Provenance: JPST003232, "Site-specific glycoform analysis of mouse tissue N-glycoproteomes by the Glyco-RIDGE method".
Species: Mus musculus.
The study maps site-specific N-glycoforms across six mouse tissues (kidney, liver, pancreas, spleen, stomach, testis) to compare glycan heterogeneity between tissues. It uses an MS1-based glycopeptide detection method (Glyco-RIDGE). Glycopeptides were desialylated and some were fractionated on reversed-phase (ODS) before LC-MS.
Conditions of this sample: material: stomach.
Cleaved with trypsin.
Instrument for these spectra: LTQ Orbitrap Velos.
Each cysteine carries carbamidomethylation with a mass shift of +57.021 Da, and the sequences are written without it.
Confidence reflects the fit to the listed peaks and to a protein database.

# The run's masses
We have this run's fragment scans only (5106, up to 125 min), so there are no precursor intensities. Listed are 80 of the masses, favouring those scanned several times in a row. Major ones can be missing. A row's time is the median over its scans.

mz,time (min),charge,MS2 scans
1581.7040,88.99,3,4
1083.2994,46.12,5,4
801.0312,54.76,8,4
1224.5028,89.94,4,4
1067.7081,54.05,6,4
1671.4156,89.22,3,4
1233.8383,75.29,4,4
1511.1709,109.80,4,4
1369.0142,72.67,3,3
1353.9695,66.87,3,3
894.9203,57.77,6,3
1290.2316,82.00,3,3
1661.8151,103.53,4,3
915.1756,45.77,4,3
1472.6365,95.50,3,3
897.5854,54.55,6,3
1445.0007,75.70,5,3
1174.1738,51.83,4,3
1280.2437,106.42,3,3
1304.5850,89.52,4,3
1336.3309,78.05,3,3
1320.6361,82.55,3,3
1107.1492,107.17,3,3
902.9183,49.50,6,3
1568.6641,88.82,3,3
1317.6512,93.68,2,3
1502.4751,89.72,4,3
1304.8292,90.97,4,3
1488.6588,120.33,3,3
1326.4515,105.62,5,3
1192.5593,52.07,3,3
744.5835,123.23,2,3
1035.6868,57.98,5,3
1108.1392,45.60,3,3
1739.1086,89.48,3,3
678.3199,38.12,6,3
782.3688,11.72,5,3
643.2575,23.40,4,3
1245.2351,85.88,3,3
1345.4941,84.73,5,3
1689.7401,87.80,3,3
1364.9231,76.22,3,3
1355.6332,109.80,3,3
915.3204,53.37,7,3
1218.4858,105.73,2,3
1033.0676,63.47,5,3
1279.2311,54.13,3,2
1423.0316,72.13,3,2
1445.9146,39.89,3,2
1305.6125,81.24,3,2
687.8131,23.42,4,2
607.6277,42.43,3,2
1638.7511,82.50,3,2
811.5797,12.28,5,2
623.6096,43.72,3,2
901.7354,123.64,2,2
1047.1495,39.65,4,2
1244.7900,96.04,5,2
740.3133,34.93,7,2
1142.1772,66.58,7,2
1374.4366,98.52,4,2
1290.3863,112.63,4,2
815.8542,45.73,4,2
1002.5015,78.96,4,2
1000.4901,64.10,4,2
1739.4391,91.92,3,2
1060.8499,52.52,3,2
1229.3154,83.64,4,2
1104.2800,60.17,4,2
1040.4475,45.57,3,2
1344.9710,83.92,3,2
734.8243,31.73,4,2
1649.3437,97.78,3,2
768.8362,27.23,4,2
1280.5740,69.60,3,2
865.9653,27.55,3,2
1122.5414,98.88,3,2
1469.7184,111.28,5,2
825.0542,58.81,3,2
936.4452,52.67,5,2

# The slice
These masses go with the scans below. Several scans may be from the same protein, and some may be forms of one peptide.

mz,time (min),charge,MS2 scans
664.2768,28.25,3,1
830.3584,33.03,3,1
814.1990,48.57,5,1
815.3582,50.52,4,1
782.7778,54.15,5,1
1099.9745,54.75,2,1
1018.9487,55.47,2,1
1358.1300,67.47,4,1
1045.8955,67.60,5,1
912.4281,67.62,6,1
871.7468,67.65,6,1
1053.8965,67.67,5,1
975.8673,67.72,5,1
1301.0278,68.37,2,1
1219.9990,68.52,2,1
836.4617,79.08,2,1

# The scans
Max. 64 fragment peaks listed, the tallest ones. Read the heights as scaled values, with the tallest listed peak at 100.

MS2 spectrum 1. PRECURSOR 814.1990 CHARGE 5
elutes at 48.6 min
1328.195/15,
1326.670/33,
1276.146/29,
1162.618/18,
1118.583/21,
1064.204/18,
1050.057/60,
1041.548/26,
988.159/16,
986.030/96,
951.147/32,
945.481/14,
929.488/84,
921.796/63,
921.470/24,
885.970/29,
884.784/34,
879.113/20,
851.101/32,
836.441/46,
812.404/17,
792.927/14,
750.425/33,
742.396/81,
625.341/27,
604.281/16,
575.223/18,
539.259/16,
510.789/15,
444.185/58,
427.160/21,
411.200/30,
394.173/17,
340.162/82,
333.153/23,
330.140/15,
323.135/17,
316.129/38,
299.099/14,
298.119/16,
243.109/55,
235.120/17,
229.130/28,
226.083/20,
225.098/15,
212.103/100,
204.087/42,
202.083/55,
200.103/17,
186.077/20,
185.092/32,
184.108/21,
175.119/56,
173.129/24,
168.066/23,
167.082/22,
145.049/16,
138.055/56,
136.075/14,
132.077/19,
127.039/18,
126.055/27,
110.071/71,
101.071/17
Possible peptides: {"NSNQMTTVPNQAQTGGNSHQLSVSTPHSAAGPSPHTLRR via the M+1 peak": 0.98}
Explained peaks: {"212.103": "internal-PN", "986.030": "y19 2+", "929.488": "y18 2+", "340.162": "internal-PNQ", "742.396": "y14 2+", "110.071": "imm H", "1050.057": "y20 2+", "444.185": "b4", "175.119": "y1", "243.109": "internal-NQ", "202.083": "b2", "836.441": "y16 2+", "316.129": "b3", "884.784": "y26 3+", "1326.670": "y26 2+", "851.101": "y25 3+", "951.147": "y28 3+", "185.092": "internal-PS", "411.200": "internal-PNQA", "1276.146": "y25 2+", "885.970": "y17 2+", "625.341": "y12 2+", "1041.548": "y20-NH3 2+", "167.082": "internal-PS-H2O", "184.108": "internal-PN-CO", "1118.583": "y21 2+", "427.160": "b4-NH3", "575.223": "b5", "1064.204": "y31 3+", "200.103": "internal-QA", "235.120": "internal-PH", "101.071": "imm Q", "539.259": "internal-PNQAQ", "225.098": "internal-SH", "510.789": "y9 2+", "330.140": "internal-SNQ", "792.927": "y15 2+", "299.099": "b3-NH3"}

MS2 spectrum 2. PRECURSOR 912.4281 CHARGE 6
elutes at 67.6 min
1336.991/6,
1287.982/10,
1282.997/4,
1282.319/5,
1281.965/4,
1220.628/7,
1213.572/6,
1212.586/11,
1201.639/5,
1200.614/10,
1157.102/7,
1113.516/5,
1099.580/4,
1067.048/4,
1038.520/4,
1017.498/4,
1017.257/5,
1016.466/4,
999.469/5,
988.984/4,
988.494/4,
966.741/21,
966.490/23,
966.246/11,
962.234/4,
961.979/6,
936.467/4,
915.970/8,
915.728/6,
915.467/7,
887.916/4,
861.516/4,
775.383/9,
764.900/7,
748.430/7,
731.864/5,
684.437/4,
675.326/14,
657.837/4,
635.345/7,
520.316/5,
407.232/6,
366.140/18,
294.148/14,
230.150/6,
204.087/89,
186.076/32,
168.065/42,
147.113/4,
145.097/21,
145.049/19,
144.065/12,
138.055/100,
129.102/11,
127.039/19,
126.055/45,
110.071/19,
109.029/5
Possible peptides: {"IRDQELEDNVHISPNGSIITIVGTRPSNHGAYR with an N-glycan of about 1810 Da, composition not settled, taking the precursor as the M+1 isotope peak": 0.90}
Explained peaks: {"138.055": "ox HexNAc fragment", "204.087": "ox HexNAc", "168.065": "ox HexNAc-2H2O", "186.076": "ox HexNAc-H2O", "966.490": "Y1 4+ isotope", "966.741": "Y1 4+ 2nd isotope", "110.071": "imm H", "366.140": "ox HexHexNAc", "675.326": "b11 2+", "144.065": "ox HexNAc fragment", "1212.586": "b10", "966.246": "Y1 4+", "1287.982": "Y1 3+", "775.383": "b13 2+", "915.467": "Y0 4+", "764.900": "y14 2+", "731.864": "b12 2+", "999.469": "b8", "1113.516": "b9", "657.837": "y12 2+"}

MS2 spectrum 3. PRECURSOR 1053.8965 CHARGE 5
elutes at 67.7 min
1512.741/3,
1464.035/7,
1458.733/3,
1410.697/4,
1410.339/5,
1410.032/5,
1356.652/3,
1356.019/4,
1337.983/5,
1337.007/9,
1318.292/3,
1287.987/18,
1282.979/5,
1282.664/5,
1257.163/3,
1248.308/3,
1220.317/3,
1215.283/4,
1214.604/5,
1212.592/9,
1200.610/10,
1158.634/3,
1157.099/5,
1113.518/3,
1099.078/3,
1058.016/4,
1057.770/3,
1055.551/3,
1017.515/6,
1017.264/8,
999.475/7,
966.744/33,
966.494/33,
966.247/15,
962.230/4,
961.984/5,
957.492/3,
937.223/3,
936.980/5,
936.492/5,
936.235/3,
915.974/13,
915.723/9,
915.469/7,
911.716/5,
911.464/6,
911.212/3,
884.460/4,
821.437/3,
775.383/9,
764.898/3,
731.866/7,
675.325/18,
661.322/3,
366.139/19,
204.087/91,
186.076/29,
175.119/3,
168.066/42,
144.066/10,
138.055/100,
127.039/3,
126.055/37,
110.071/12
Possible peptides: {"IRDQELEDNVHISPN[Glycan:HexNAc4Hex4Fuc1]GSIITIVGTRPSNHGAYR": 0.90}
Explained peaks: {"138.055": "ox HexNAc fragment", "204.087": "ox HexNAc", "168.066": "ox HexNAc-2H2O", "966.744": "Y1 4+ 2nd isotope", "966.494": "Y1 4+ isotope", "186.076": "ox HexNAc-H2O", "366.139": "ox HexHexNAc", "1287.987": "Y1 3+", "675.325": "b11 2+", "966.247": "Y1 4+", "915.974": "Y0 4+ 2nd isotope", "110.071": "imm H", "144.066": "ox HexNAc fragment", "1212.592": "b10", "775.383": "b13 2+", "915.723": "Y0 4+ isotope", "731.866": "b12 2+", "999.475": "b8", "915.469": "Y0 4+", "1055.551": "y20 2+", "1099.078": "y21 2+", "175.119": "y1", "1113.518": "b9", "821.437": "y15 2+", "764.898": "y14 2+"}

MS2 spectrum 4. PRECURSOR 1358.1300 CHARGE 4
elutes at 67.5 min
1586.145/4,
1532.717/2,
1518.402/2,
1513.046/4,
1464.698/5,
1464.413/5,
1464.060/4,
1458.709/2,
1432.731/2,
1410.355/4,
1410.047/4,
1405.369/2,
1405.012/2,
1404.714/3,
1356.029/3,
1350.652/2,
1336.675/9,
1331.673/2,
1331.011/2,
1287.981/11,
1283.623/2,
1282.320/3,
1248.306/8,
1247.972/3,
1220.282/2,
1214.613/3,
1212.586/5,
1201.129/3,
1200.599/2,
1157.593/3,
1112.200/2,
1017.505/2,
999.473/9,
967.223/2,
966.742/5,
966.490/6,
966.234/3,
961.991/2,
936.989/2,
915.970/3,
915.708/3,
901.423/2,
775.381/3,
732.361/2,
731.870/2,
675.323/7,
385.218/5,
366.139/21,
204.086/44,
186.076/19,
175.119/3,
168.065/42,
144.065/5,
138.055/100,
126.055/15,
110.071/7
Possible peptides: {"IRDQELEDNVHISPN[Glycan:HexNAc4Hex5Fuc1]GSIITIVGTRPSNHGAYR via the M+2 peak": 0.90}
Explained peaks: {"138.055": "ox HexNAc fragment", "204.086": "ox HexNAc", "168.065": "ox HexNAc-2H2O", "366.139": "ox HexHexNAc", "186.076": "ox HexNAc-H2O", "1287.981": "Y1 3+", "999.473": "b8", "1336.675": "Y1+Fuc 3+", "110.071": "imm H", "675.323": "b11 2+", "966.490": "Y1 4+ isotope", "144.065": "ox HexNAc fragment", "966.742": "Y1 4+ 2nd isotope", "1212.586": "b10", "385.218": "b3", "775.381": "b13 2+", "175.119": "y1", "966.234": "Y1 4+", "731.870": "b12 2+", "1220.282": "Y0 3+", "901.423": "y8", "1532.717": "b13-NH3"}

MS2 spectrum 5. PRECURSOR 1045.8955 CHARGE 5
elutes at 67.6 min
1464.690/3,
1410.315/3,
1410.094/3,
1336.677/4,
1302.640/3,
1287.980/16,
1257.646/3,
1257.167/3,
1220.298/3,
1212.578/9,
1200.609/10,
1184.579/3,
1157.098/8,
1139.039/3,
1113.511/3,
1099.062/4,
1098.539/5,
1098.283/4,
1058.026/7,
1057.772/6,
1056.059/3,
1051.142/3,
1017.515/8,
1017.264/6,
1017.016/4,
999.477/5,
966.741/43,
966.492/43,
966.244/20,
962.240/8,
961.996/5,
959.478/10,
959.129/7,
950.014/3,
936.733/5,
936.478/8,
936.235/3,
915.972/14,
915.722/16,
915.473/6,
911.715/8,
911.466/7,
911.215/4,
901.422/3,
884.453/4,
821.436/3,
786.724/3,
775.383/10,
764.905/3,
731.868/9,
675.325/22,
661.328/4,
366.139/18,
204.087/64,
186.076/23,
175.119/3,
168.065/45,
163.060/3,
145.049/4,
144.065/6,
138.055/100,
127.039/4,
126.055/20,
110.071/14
Possible peptides: {"IRDQELEDNVHISPN[Glycan:HexNAc3Hex5Fuc1]GSIITIVGTRPSNHGAYR via the M+1 peak": 0.90}
Explained peaks: {"138.055": "ox HexNAc fragment", "204.087": "ox HexNAc", "168.065": "ox HexNAc-2H2O", "966.741": "Y1 4+ 2nd isotope", "966.492": "Y1 4+ isotope", "186.076": "ox HexNAc-H2O", "675.325": "b11 2+", "966.244": "Y1 4+", "366.139": "ox HexHexNAc", "915.722": "Y0 4+ isotope", "1287.980": "Y1 3+", "110.071": "imm H", "915.972": "Y0 4+ 2nd isotope", "775.383": "b13 2+", "1212.578": "b10", "731.868": "b12 2+", "1017.515": "Y2 4+ 2nd isotope", "915.473": "Y0 4+", "1017.264": "Y2 4+ isotope", "144.065": "ox HexNAc fragment", "999.477": "b8", "1099.062": "y21 2+", "1336.677": "Y1+Fuc 3+", "1017.016": "Y2 4+", "884.453": "b7", "1220.298": "Y0 3+", "764.905": "y14 2+", "821.436": "y15 2+", "901.422": "y8", "175.119": "y1", "950.014": "y18 2+", "1113.511": "b9"}

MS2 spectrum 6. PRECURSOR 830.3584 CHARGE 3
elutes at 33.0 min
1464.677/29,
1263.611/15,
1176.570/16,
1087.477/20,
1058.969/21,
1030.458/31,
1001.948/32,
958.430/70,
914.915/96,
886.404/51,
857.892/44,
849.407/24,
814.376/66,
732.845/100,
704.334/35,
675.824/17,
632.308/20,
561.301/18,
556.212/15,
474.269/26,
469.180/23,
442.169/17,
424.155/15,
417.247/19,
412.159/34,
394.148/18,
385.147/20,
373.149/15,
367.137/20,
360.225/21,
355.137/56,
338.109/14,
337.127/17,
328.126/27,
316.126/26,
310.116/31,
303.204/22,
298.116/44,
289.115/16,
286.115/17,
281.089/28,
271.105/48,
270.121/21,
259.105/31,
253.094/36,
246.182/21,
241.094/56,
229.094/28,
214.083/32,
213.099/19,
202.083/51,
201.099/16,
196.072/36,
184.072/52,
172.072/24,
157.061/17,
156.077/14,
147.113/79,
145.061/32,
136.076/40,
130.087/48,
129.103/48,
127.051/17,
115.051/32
Possible peptides: {"GGSGGGGGSSGGSYGGSSGGGRGGSSSGGGGVK": 0.99}
Explained peaks: {"732.845": "y19 2+", "914.915": "y23 2+", "147.113": "y1", "958.430": "y24 2+", "814.376": "y20 2+", "355.137": "b6-H2O", "241.094": "b4-H2O", "184.072": "b3-H2O", "202.083": "b3", "886.404": "y22 2+", "130.087": "y1-NH3", "129.103": "y1-H2O", "298.116": "b5-H2O", "857.892": "y21 2+", "136.076": "imm Y", "704.334": "y18 2+", "412.159": "b7-H2O", "145.061": "internal-GS", "1001.948": "y25 2+", "115.051": "b2", "1030.458": "y26 2+", "259.105": "b4", "1464.677": "y19", "229.094": "internal-GGGG", "474.269": "y6", "316.126": "b5", "849.407": "y11", "172.072": "internal-GGG", "469.180": "b8-H2O", "303.204": "y3", "360.225": "y4", "1058.969": "y27 2+", "246.182": "y2", "1087.477": "y28 2+", "632.308": "y16 2+", "417.247": "y5", "561.301": "y7", "127.051": "internal-GS-H2O", "675.824": "y17 2+", "289.115": "internal-GGSS", "1176.570": "y15", "373.149": "b6", "556.212": "b9-H2O", "1263.611": "y16"}

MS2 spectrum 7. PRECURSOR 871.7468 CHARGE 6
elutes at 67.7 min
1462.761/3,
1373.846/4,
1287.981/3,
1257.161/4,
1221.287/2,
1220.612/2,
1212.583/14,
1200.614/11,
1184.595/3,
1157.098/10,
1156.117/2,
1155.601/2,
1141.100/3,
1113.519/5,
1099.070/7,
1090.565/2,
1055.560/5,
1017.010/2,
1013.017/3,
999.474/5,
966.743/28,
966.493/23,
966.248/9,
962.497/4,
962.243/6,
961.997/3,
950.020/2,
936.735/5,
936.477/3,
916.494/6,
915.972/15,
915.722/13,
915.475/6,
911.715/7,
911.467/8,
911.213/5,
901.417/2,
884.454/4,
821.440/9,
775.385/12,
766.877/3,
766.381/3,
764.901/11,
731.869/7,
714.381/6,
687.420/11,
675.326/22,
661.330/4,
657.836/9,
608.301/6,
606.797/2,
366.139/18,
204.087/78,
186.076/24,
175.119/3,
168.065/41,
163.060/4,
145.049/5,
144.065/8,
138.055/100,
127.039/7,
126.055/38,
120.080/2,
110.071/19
Possible peptides: {"IRDQELEDNVHISPNGSIITIVGTRPSNHGAYR plus an N-glycan near 1566 Da; its composition is open, taking the precursor as the M+1 isotope peak": 0.90}
Explained peaks: {"138.055": "ox HexNAc fragment", "204.087": "ox HexNAc", "168.065": "ox HexNAc-2H2O", "966.743": "Y1 4+ 2nd isotope", "186.076": "ox HexNAc-H2O", "966.493": "Y1 4+ isotope", "675.326": "b11 2+", "110.071": "imm H", "366.139": "ox HexHexNAc", "915.972": "Y0 4+ 2nd isotope", "1212.583": "b10", "915.722": "Y0 4+ isotope", "775.385": "b13 2+", "764.901": "y14 2+", "966.248": "Y1 4+", "657.836": "y12 2+", "821.440": "y15 2+", "144.065": "ox HexNAc fragment", "731.869": "b12 2+", "1099.070": "y21 2+", "915.475": "Y0 4+", "608.301": "y11 2+", "714.381": "y13 2+", "1113.519": "b9", "999.474": "b8", "1055.560": "y20 2+", "884.454": "b7", "1184.595": "a10", "175.119": "y1", "766.877": "b13-NH3 2+", "1287.981": "Y1 3+", "1462.761": "b27-H2O 2+", "766.381": "b13-H2O 2+", "901.417": "y8", "950.020": "y18 2+", "1090.565": "y21-NH3 2+", "1017.010": "Y2 4+", "606.797": "b10 2+"}

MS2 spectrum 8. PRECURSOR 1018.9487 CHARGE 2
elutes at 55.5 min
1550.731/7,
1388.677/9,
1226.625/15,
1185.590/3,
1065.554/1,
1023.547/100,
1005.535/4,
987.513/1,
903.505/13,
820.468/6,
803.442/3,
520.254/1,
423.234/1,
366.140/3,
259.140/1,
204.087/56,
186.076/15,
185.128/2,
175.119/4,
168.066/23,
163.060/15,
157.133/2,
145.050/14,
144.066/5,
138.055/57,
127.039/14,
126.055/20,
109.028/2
Possible peptides: {"ALVN[Glycan:HexNAc2Hex5]FTR": 0.90}
Explained peaks: {"1023.547": "Y1", "138.055": "ox HexNAc fragment", "204.087": "ox HexNAc", "168.066": "ox HexNAc-2H2O", "1226.625": "Y2", "186.076": "ox HexNAc-H2O", "1388.677": "Y3", "1550.731": "Y4", "820.468": "Y0", "144.066": "ox HexNAc fragment", "175.119": "y1", "366.140": "ox HexHexNAc", "185.128": "b2", "157.133": "a2", "423.234": "y3", "259.140": "y2-NH3", "520.254": "y4-NH3"}

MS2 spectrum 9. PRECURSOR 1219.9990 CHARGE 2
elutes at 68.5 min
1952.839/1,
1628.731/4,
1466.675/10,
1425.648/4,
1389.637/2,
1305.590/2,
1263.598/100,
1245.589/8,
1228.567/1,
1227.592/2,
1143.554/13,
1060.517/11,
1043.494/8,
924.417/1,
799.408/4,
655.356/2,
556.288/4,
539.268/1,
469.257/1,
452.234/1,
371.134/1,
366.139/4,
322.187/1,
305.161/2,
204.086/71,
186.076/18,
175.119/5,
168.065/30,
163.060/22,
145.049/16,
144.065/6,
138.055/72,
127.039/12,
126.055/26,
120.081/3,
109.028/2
Possible peptides: {"FN[Glycan:HexNAc2Hex6]GSVSFFR": 0.90}
Explained peaks: {"1263.598": "Y1", "138.055": "ox HexNAc fragment", "204.086": "ox HexNAc", "168.065": "ox HexNAc-2H2O", "186.076": "ox HexNAc-H2O", "1060.517": "Y0", "1466.675": "Y2", "144.065": "ox HexNAc fragment", "175.119": "y1", "1628.731": "Y3", "799.408": "y7", "366.139": "ox HexHexNAc", "556.288": "y4", "120.081": "imm F", "655.356": "y5", "305.161": "y2-NH3", "1952.839": "Y5", "322.187": "y2", "452.234": "y3-NH3", "469.257": "y3"}

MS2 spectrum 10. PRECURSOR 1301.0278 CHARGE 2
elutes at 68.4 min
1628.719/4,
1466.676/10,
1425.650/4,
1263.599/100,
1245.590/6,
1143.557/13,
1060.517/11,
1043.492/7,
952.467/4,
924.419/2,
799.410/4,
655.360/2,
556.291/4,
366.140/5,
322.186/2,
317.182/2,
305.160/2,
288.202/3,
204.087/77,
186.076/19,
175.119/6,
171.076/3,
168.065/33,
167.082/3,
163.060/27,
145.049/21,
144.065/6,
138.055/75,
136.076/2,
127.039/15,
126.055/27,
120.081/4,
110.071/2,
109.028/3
Possible peptides: {"FN[Glycan:HexNAc2Hex7]GSVSFFR": 0.90}
Explained peaks: {"1263.599": "Y1", "204.087": "ox HexNAc", "138.055": "ox HexNAc fragment", "168.065": "ox HexNAc-2H2O", "186.076": "ox HexNAc-H2O", "1060.517": "Y0", "1466.676": "Y2", "175.119": "y1", "144.065": "ox HexNAc fragment", "366.140": "ox HexHexNAc", "1628.719": "Y3", "120.081": "imm F", "799.410": "y7", "556.291": "y4", "655.360": "y5", "322.186": "y2", "305.160": "y2-NH3"}

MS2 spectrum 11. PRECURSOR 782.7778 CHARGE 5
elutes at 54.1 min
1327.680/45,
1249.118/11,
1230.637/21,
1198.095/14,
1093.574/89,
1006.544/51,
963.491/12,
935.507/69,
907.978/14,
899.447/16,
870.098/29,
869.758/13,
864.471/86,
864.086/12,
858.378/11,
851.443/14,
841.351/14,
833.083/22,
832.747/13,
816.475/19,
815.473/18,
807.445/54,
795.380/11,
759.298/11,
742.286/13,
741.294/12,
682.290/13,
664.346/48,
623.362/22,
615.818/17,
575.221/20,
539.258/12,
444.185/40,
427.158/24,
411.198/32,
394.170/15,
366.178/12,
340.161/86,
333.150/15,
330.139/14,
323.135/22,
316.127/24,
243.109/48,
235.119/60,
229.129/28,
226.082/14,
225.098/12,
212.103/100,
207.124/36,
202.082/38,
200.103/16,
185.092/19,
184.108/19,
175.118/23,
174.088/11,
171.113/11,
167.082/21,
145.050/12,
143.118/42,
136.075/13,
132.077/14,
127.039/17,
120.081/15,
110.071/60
Possible peptides: {"NSNQMTTVPNQAQTGGNSHQLSVSTPHSAAGPSPHTLR": 0.90}
Explained peaks: {"212.103": "internal-PN", "1093.574": "y11", "864.471": "y8", "340.161": "internal-PNQ", "935.507": "y9", "235.119": "internal-PH", "110.071": "imm H", "807.445": "y7", "1006.544": "y10", "664.346": "y13 2+", "243.109": "internal-NQ", "1327.680": "y13", "444.185": "b4", "202.082": "b2", "207.124": "internal-PH-CO", "411.198": "internal-PNQA", "427.158": "b4-NH3", "316.127": "b3", "175.118": "y1", "623.362": "y5", "833.083": "y25 3+ isotope", "167.082": "internal-PS-H2O", "1230.637": "y12", "575.221": "b5", "185.092": "internal-PS", "184.108": "internal-PN-CO", "615.818": "y12 2+", "200.103": "internal-QA", "907.978": "y18 2+", "851.443": "y17 2+", "1198.095": "y24 2+", "330.139": "internal-SNQ", "832.747": "y25 3+", "539.258": "internal-PNQAQ", "963.491": "y19-NH3 2+", "225.098": "internal-SH", "759.298": "b7-H2O", "174.088": "a2", "858.378": "b8-H2O"}

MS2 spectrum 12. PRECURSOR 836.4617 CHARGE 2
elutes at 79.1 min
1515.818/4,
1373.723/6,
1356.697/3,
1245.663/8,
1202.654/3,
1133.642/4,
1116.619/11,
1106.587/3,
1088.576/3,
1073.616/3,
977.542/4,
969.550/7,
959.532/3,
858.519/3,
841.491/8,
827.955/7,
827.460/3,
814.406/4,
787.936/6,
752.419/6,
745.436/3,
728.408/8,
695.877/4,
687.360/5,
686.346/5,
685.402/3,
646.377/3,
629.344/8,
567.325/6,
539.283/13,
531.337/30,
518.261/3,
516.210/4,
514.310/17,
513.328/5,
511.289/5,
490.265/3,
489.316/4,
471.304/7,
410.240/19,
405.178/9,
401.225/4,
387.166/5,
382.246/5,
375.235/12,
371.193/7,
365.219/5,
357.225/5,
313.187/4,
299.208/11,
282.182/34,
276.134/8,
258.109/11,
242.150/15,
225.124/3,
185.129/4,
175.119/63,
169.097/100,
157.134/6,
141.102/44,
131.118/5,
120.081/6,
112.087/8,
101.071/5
Possible peptides: {"PALQEFQLVDLSRR": 0.99}
Explained peaks: {"169.097": "b2", "175.119": "y1", "141.102": "a2", "282.182": "b3", "531.337": "y4", "410.240": "b4", "514.310": "y4-NH3", "242.150": "internal-LQ", "539.283": "b5", "258.109": "internal-QE", "1116.619": "y9-NH3", "405.178": "internal-QEF", "629.344": "y5-NH3", "841.491": "y7-NH3", "1245.663": "y10-NH3", "112.087": "imm R-NH3", "728.408": "y6-NH3", "276.134": "internal-FQ", "969.550": "y8-NH3", "371.193": "internal-LQE", "827.955": "parent-NH3 2+", "567.325": "y9 2+", "752.419": "y12 2+", "120.081": "imm F", "157.134": "internal-AL-CO", "787.936": "y13 2+", "1373.723": "y11-NH3", "357.225": "internal-LSR", "513.328": "y4-H2O", "382.246": "a4", "686.346": "b6", "387.166": "internal-QEF-H2O", "687.360": "y11-NH3 2+", "101.071": "imm Q", "511.289": "a5", "313.187": "internal-ALQ", "814.406": "b7", "695.877": "y11 2+", "1133.642": "y9", "185.129": "internal-AL", "401.225": "y3-NH3", "827.460": "parent-H2O 2+", "518.261": "internal-LQEF", "858.519": "y7", "745.436": "y6"}

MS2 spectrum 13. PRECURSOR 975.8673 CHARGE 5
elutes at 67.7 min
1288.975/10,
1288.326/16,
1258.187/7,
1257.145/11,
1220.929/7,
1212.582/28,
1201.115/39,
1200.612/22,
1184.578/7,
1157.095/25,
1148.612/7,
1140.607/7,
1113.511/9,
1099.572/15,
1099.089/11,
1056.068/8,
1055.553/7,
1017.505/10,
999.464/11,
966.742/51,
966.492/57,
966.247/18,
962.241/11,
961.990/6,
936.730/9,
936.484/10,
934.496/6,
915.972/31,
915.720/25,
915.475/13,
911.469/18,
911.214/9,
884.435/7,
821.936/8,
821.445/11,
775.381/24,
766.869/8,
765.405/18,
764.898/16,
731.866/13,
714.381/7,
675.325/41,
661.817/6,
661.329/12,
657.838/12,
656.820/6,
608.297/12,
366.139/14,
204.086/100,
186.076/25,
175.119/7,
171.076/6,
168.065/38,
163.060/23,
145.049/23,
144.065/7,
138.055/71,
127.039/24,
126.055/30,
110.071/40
Possible peptides: {"IRDQELEDNVHISPN[Glycan:HexNAc2Hex5]GSIITIVGTRPSNHGAYR": 0.90}
Explained peaks: {"204.086": "ox HexNAc", "138.055": "ox HexNAc fragment", "966.492": "Y1 4+ isotope", "966.742": "Y1 4+ 2nd isotope", "675.325": "b11 2+", "110.071": "imm H", "168.065": "ox HexNAc-2H2O", "915.972": "Y0 4+ 2nd isotope", "1212.582": "b10", "915.720": "Y0 4+ isotope", "186.076": "ox HexNAc-H2O", "775.381": "b13 2+", "765.405": "y14 2+ isotope", "966.247": "Y1 4+", "764.898": "y14 2+", "366.139": "ox HexHexNAc", "915.475": "Y0 4+", "731.866": "b12 2+", "657.838": "y12 2+", "608.297": "y11 2+", "1099.089": "y21 2+", "999.464": "b8", "821.445": "y15 2+", "1113.511": "b9", "766.869": "b13-NH3 2+", "714.381": "y13 2+", "1055.553": "y20 2+", "144.065": "ox HexNAc fragment", "884.435": "b7", "175.119": "y1"}

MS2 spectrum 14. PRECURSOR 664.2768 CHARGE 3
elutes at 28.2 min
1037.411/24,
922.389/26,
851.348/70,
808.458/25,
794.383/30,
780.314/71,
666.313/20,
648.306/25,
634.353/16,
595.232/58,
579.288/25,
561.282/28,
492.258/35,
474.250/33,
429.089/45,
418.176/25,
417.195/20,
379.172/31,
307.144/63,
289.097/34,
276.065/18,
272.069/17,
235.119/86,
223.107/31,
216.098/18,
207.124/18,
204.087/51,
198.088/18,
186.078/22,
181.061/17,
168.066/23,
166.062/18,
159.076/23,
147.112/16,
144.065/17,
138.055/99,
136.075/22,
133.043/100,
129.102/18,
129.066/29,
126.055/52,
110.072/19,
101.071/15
Possible peptides: {"PHGSISSQCDAAGQCQCK": 0.99}
Explained peaks: {"133.043": "imm C(cam)", "235.119": "b2", "780.314": "y6", "851.348": "y7", "307.144": "y2", "595.232": "y4", "492.258": "b5", "289.097": "internal-QC", "474.250": "b5-H2O", "379.172": "b4", "794.383": "b8", "129.066": "internal-AG", "561.282": "b6-H2O", "922.389": "y8", "648.306": "b7-H2O", "579.288": "b6", "418.176": "y3-NH3", "1037.411": "y9", "666.313": "b7", "110.072": "imm H", "276.065": "internal-CD", "198.088": "internal-SQ-H2O", "129.102": "y1-H2O", "216.098": "internal-SQ", "207.124": "a2", "147.112": "y1", "101.071": "imm Q"}

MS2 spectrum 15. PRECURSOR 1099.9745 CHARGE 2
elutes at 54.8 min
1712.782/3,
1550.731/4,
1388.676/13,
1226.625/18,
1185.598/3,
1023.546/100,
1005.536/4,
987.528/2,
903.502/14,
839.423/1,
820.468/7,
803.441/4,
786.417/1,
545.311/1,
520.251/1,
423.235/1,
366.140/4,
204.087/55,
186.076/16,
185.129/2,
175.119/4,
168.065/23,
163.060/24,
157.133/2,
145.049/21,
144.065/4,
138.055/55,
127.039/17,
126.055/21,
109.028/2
Possible peptides: {"ALVN[Glycan:HexNAc2Hex6]FTR": 0.90}
Explained peaks: {"1023.546": "Y1", "204.087": "ox HexNAc", "138.055": "ox HexNAc fragment", "168.065": "ox HexNAc-2H2O", "1226.625": "Y2", "186.076": "ox HexNAc-H2O", "1388.676": "Y3", "820.468": "Y0", "144.065": "ox HexNAc fragment", "1550.731": "Y4", "175.119": "y1", "366.140": "ox HexHexNAc", "1712.782": "Y5", "185.129": "b2", "157.133": "a2", "423.235": "y3", "545.311": "b5", "520.251": "y4-NH3"}

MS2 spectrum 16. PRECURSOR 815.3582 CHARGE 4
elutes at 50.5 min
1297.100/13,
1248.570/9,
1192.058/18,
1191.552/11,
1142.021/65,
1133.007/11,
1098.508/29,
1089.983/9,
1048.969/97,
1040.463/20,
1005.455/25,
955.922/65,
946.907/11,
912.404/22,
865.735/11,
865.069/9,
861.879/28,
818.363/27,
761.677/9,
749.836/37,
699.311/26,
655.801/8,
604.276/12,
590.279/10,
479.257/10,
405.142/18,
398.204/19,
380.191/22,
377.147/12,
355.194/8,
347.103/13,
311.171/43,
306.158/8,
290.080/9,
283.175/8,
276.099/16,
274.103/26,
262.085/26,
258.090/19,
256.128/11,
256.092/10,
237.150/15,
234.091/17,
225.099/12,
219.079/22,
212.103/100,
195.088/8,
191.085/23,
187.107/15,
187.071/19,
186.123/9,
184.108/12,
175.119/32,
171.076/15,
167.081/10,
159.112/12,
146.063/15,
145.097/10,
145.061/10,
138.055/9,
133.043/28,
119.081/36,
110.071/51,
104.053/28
Possible peptides: {"MSGECTPNVSVSVSTSHTSMSGSSSR[Methyl]GGGSGGGR": 0.80}
Explained peaks: {"212.103": "internal-PN", "1048.969": "y23 2+", "1142.021": "y25 2+", "955.922": "y21 2+", "110.071": "imm H", "311.171": "internal-PNV", "749.836": "y17 2+", "175.119": "y1", "1098.508": "y24 2+", "104.053": "imm M", "133.043": "imm C(cam)", "861.879": "y19 2+", "818.363": "y18 2+", "262.085": "internal-CT", "274.103": "internal-SGE", "699.311": "y16 2+", "1005.455": "y22 2+", "191.085": "a2", "219.079": "b2", "912.404": "y20 2+", "258.090": "b3-H2O", "187.071": "internal-GE", "398.204": "internal-PNVS", "405.142": "b4", "1192.058": "y26 2+ isotope", "234.091": "internal-CT-CO", "276.099": "b3", "187.107": "internal-VS", "1297.100": "y28 2+", "347.103": "internal-GEC", "604.276": "y8", "184.108": "internal-PN-CO", "225.099": "internal-SH", "377.147": "a4", "159.112": "internal-VS-CO", "946.907": "y21-H2O 2+", "1133.007": "y25-H2O 2+", "1191.552": "y26 2+", "590.279": "y14 2+", "145.061": "internal-SG", "256.092": "internal-SGE-H2O", "761.677": "y25 3+", "1248.570": "y27 2+", "865.069": "y28 3+", "1089.983": "y24-NH3 2+", "290.080": "internal-EC", "655.801": "y15 2+"}

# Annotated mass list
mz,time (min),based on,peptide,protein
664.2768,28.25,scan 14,PHGSISSQCDAAGQCQCK,Hspg2
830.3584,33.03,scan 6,GGSGGGGGSSGGSYGGSSGGGRGGSSSGGGGVK,"Krt1 (or a close relative), a contaminant"
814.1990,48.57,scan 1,NSNQMTTVPNQAQTGGNSHQLSVSTPHSAAGPSPHTLRR via the M+1 peak,Arhgap17
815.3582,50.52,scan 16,MSGECTPNVSVSVSTSHTSMSGSSSR[Methyl]GGGSGGGR (uncertain),"Krt1 (or a close relative), a contaminant, if the peptide is right"
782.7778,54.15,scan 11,NSNQMTTVPNQAQTGGNSHQLSVSTPHSAAGPSPHTLR,Arhgap17
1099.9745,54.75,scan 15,ALVN[Glycan:HexNAc2Hex6]FTR,Hspg2
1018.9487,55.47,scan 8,ALVN[Glycan:HexNAc2Hex5]FTR,Hspg2
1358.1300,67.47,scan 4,IRDQELEDNVHISPN[Glycan:HexNAc4Hex5Fuc1]GSIITIVGTRPSNHGAYR via the M+2 peak,Hspg2
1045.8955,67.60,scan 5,IRDQELEDNVHISPN[Glycan:HexNAc3Hex5Fuc1]GSIITIVGTRPSNHGAYR via the M+1 peak,Hspg2
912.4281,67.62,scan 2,"IRDQELEDNVHISPNGSIITIVGTRPSNHGAYR with an N-glycan of about 1810 Da, composition not settled, taking the precursor as the M+1 isotope peak",Hspg2
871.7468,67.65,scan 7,"IRDQELEDNVHISPNGSIITIVGTRPSNHGAYR with an N-glycan of about 1566 Da, composition not settled, taking the precursor as the M+1 isotope peak",Hspg2
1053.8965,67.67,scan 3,IRDQELEDNVHISPN[Glycan:HexNAc4Hex4Fuc1]GSIITIVGTRPSNHGAYR,Hspg2
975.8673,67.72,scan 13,IRDQELEDNVHISPN[Glycan:HexNAc2Hex5]GSIITIVGTRPSNHGAYR,Hspg2
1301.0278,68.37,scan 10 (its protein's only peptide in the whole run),FN[Glycan:HexNAc2Hex7]GSVSFFR,Mfap4 (rests on one peptide)
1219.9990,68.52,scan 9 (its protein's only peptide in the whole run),FN[Glycan:HexNAc2Hex6]GSVSFFR,Mfap4 (rests on one peptide)
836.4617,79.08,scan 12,PALQEFQLVDLSRR,Hspg2

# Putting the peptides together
- Scans 1 and 11: 2 peptides of Rho GTPase-activating protein 17 (Arhgap17, Q3UIA2). These scans cover residues 593-631 of its 846 residues.
- Scans 2, 3, 4, 5, 7, 8, 12, 13, 14 and 15: 4 peptides of Basement membrane-specific heparan sulfate proteoglycan core protein (Hspg2, E9PZ16). These scans cover residues 86-92, 575-588, 1279-1296 and 3055-3087 of its 4383 residues.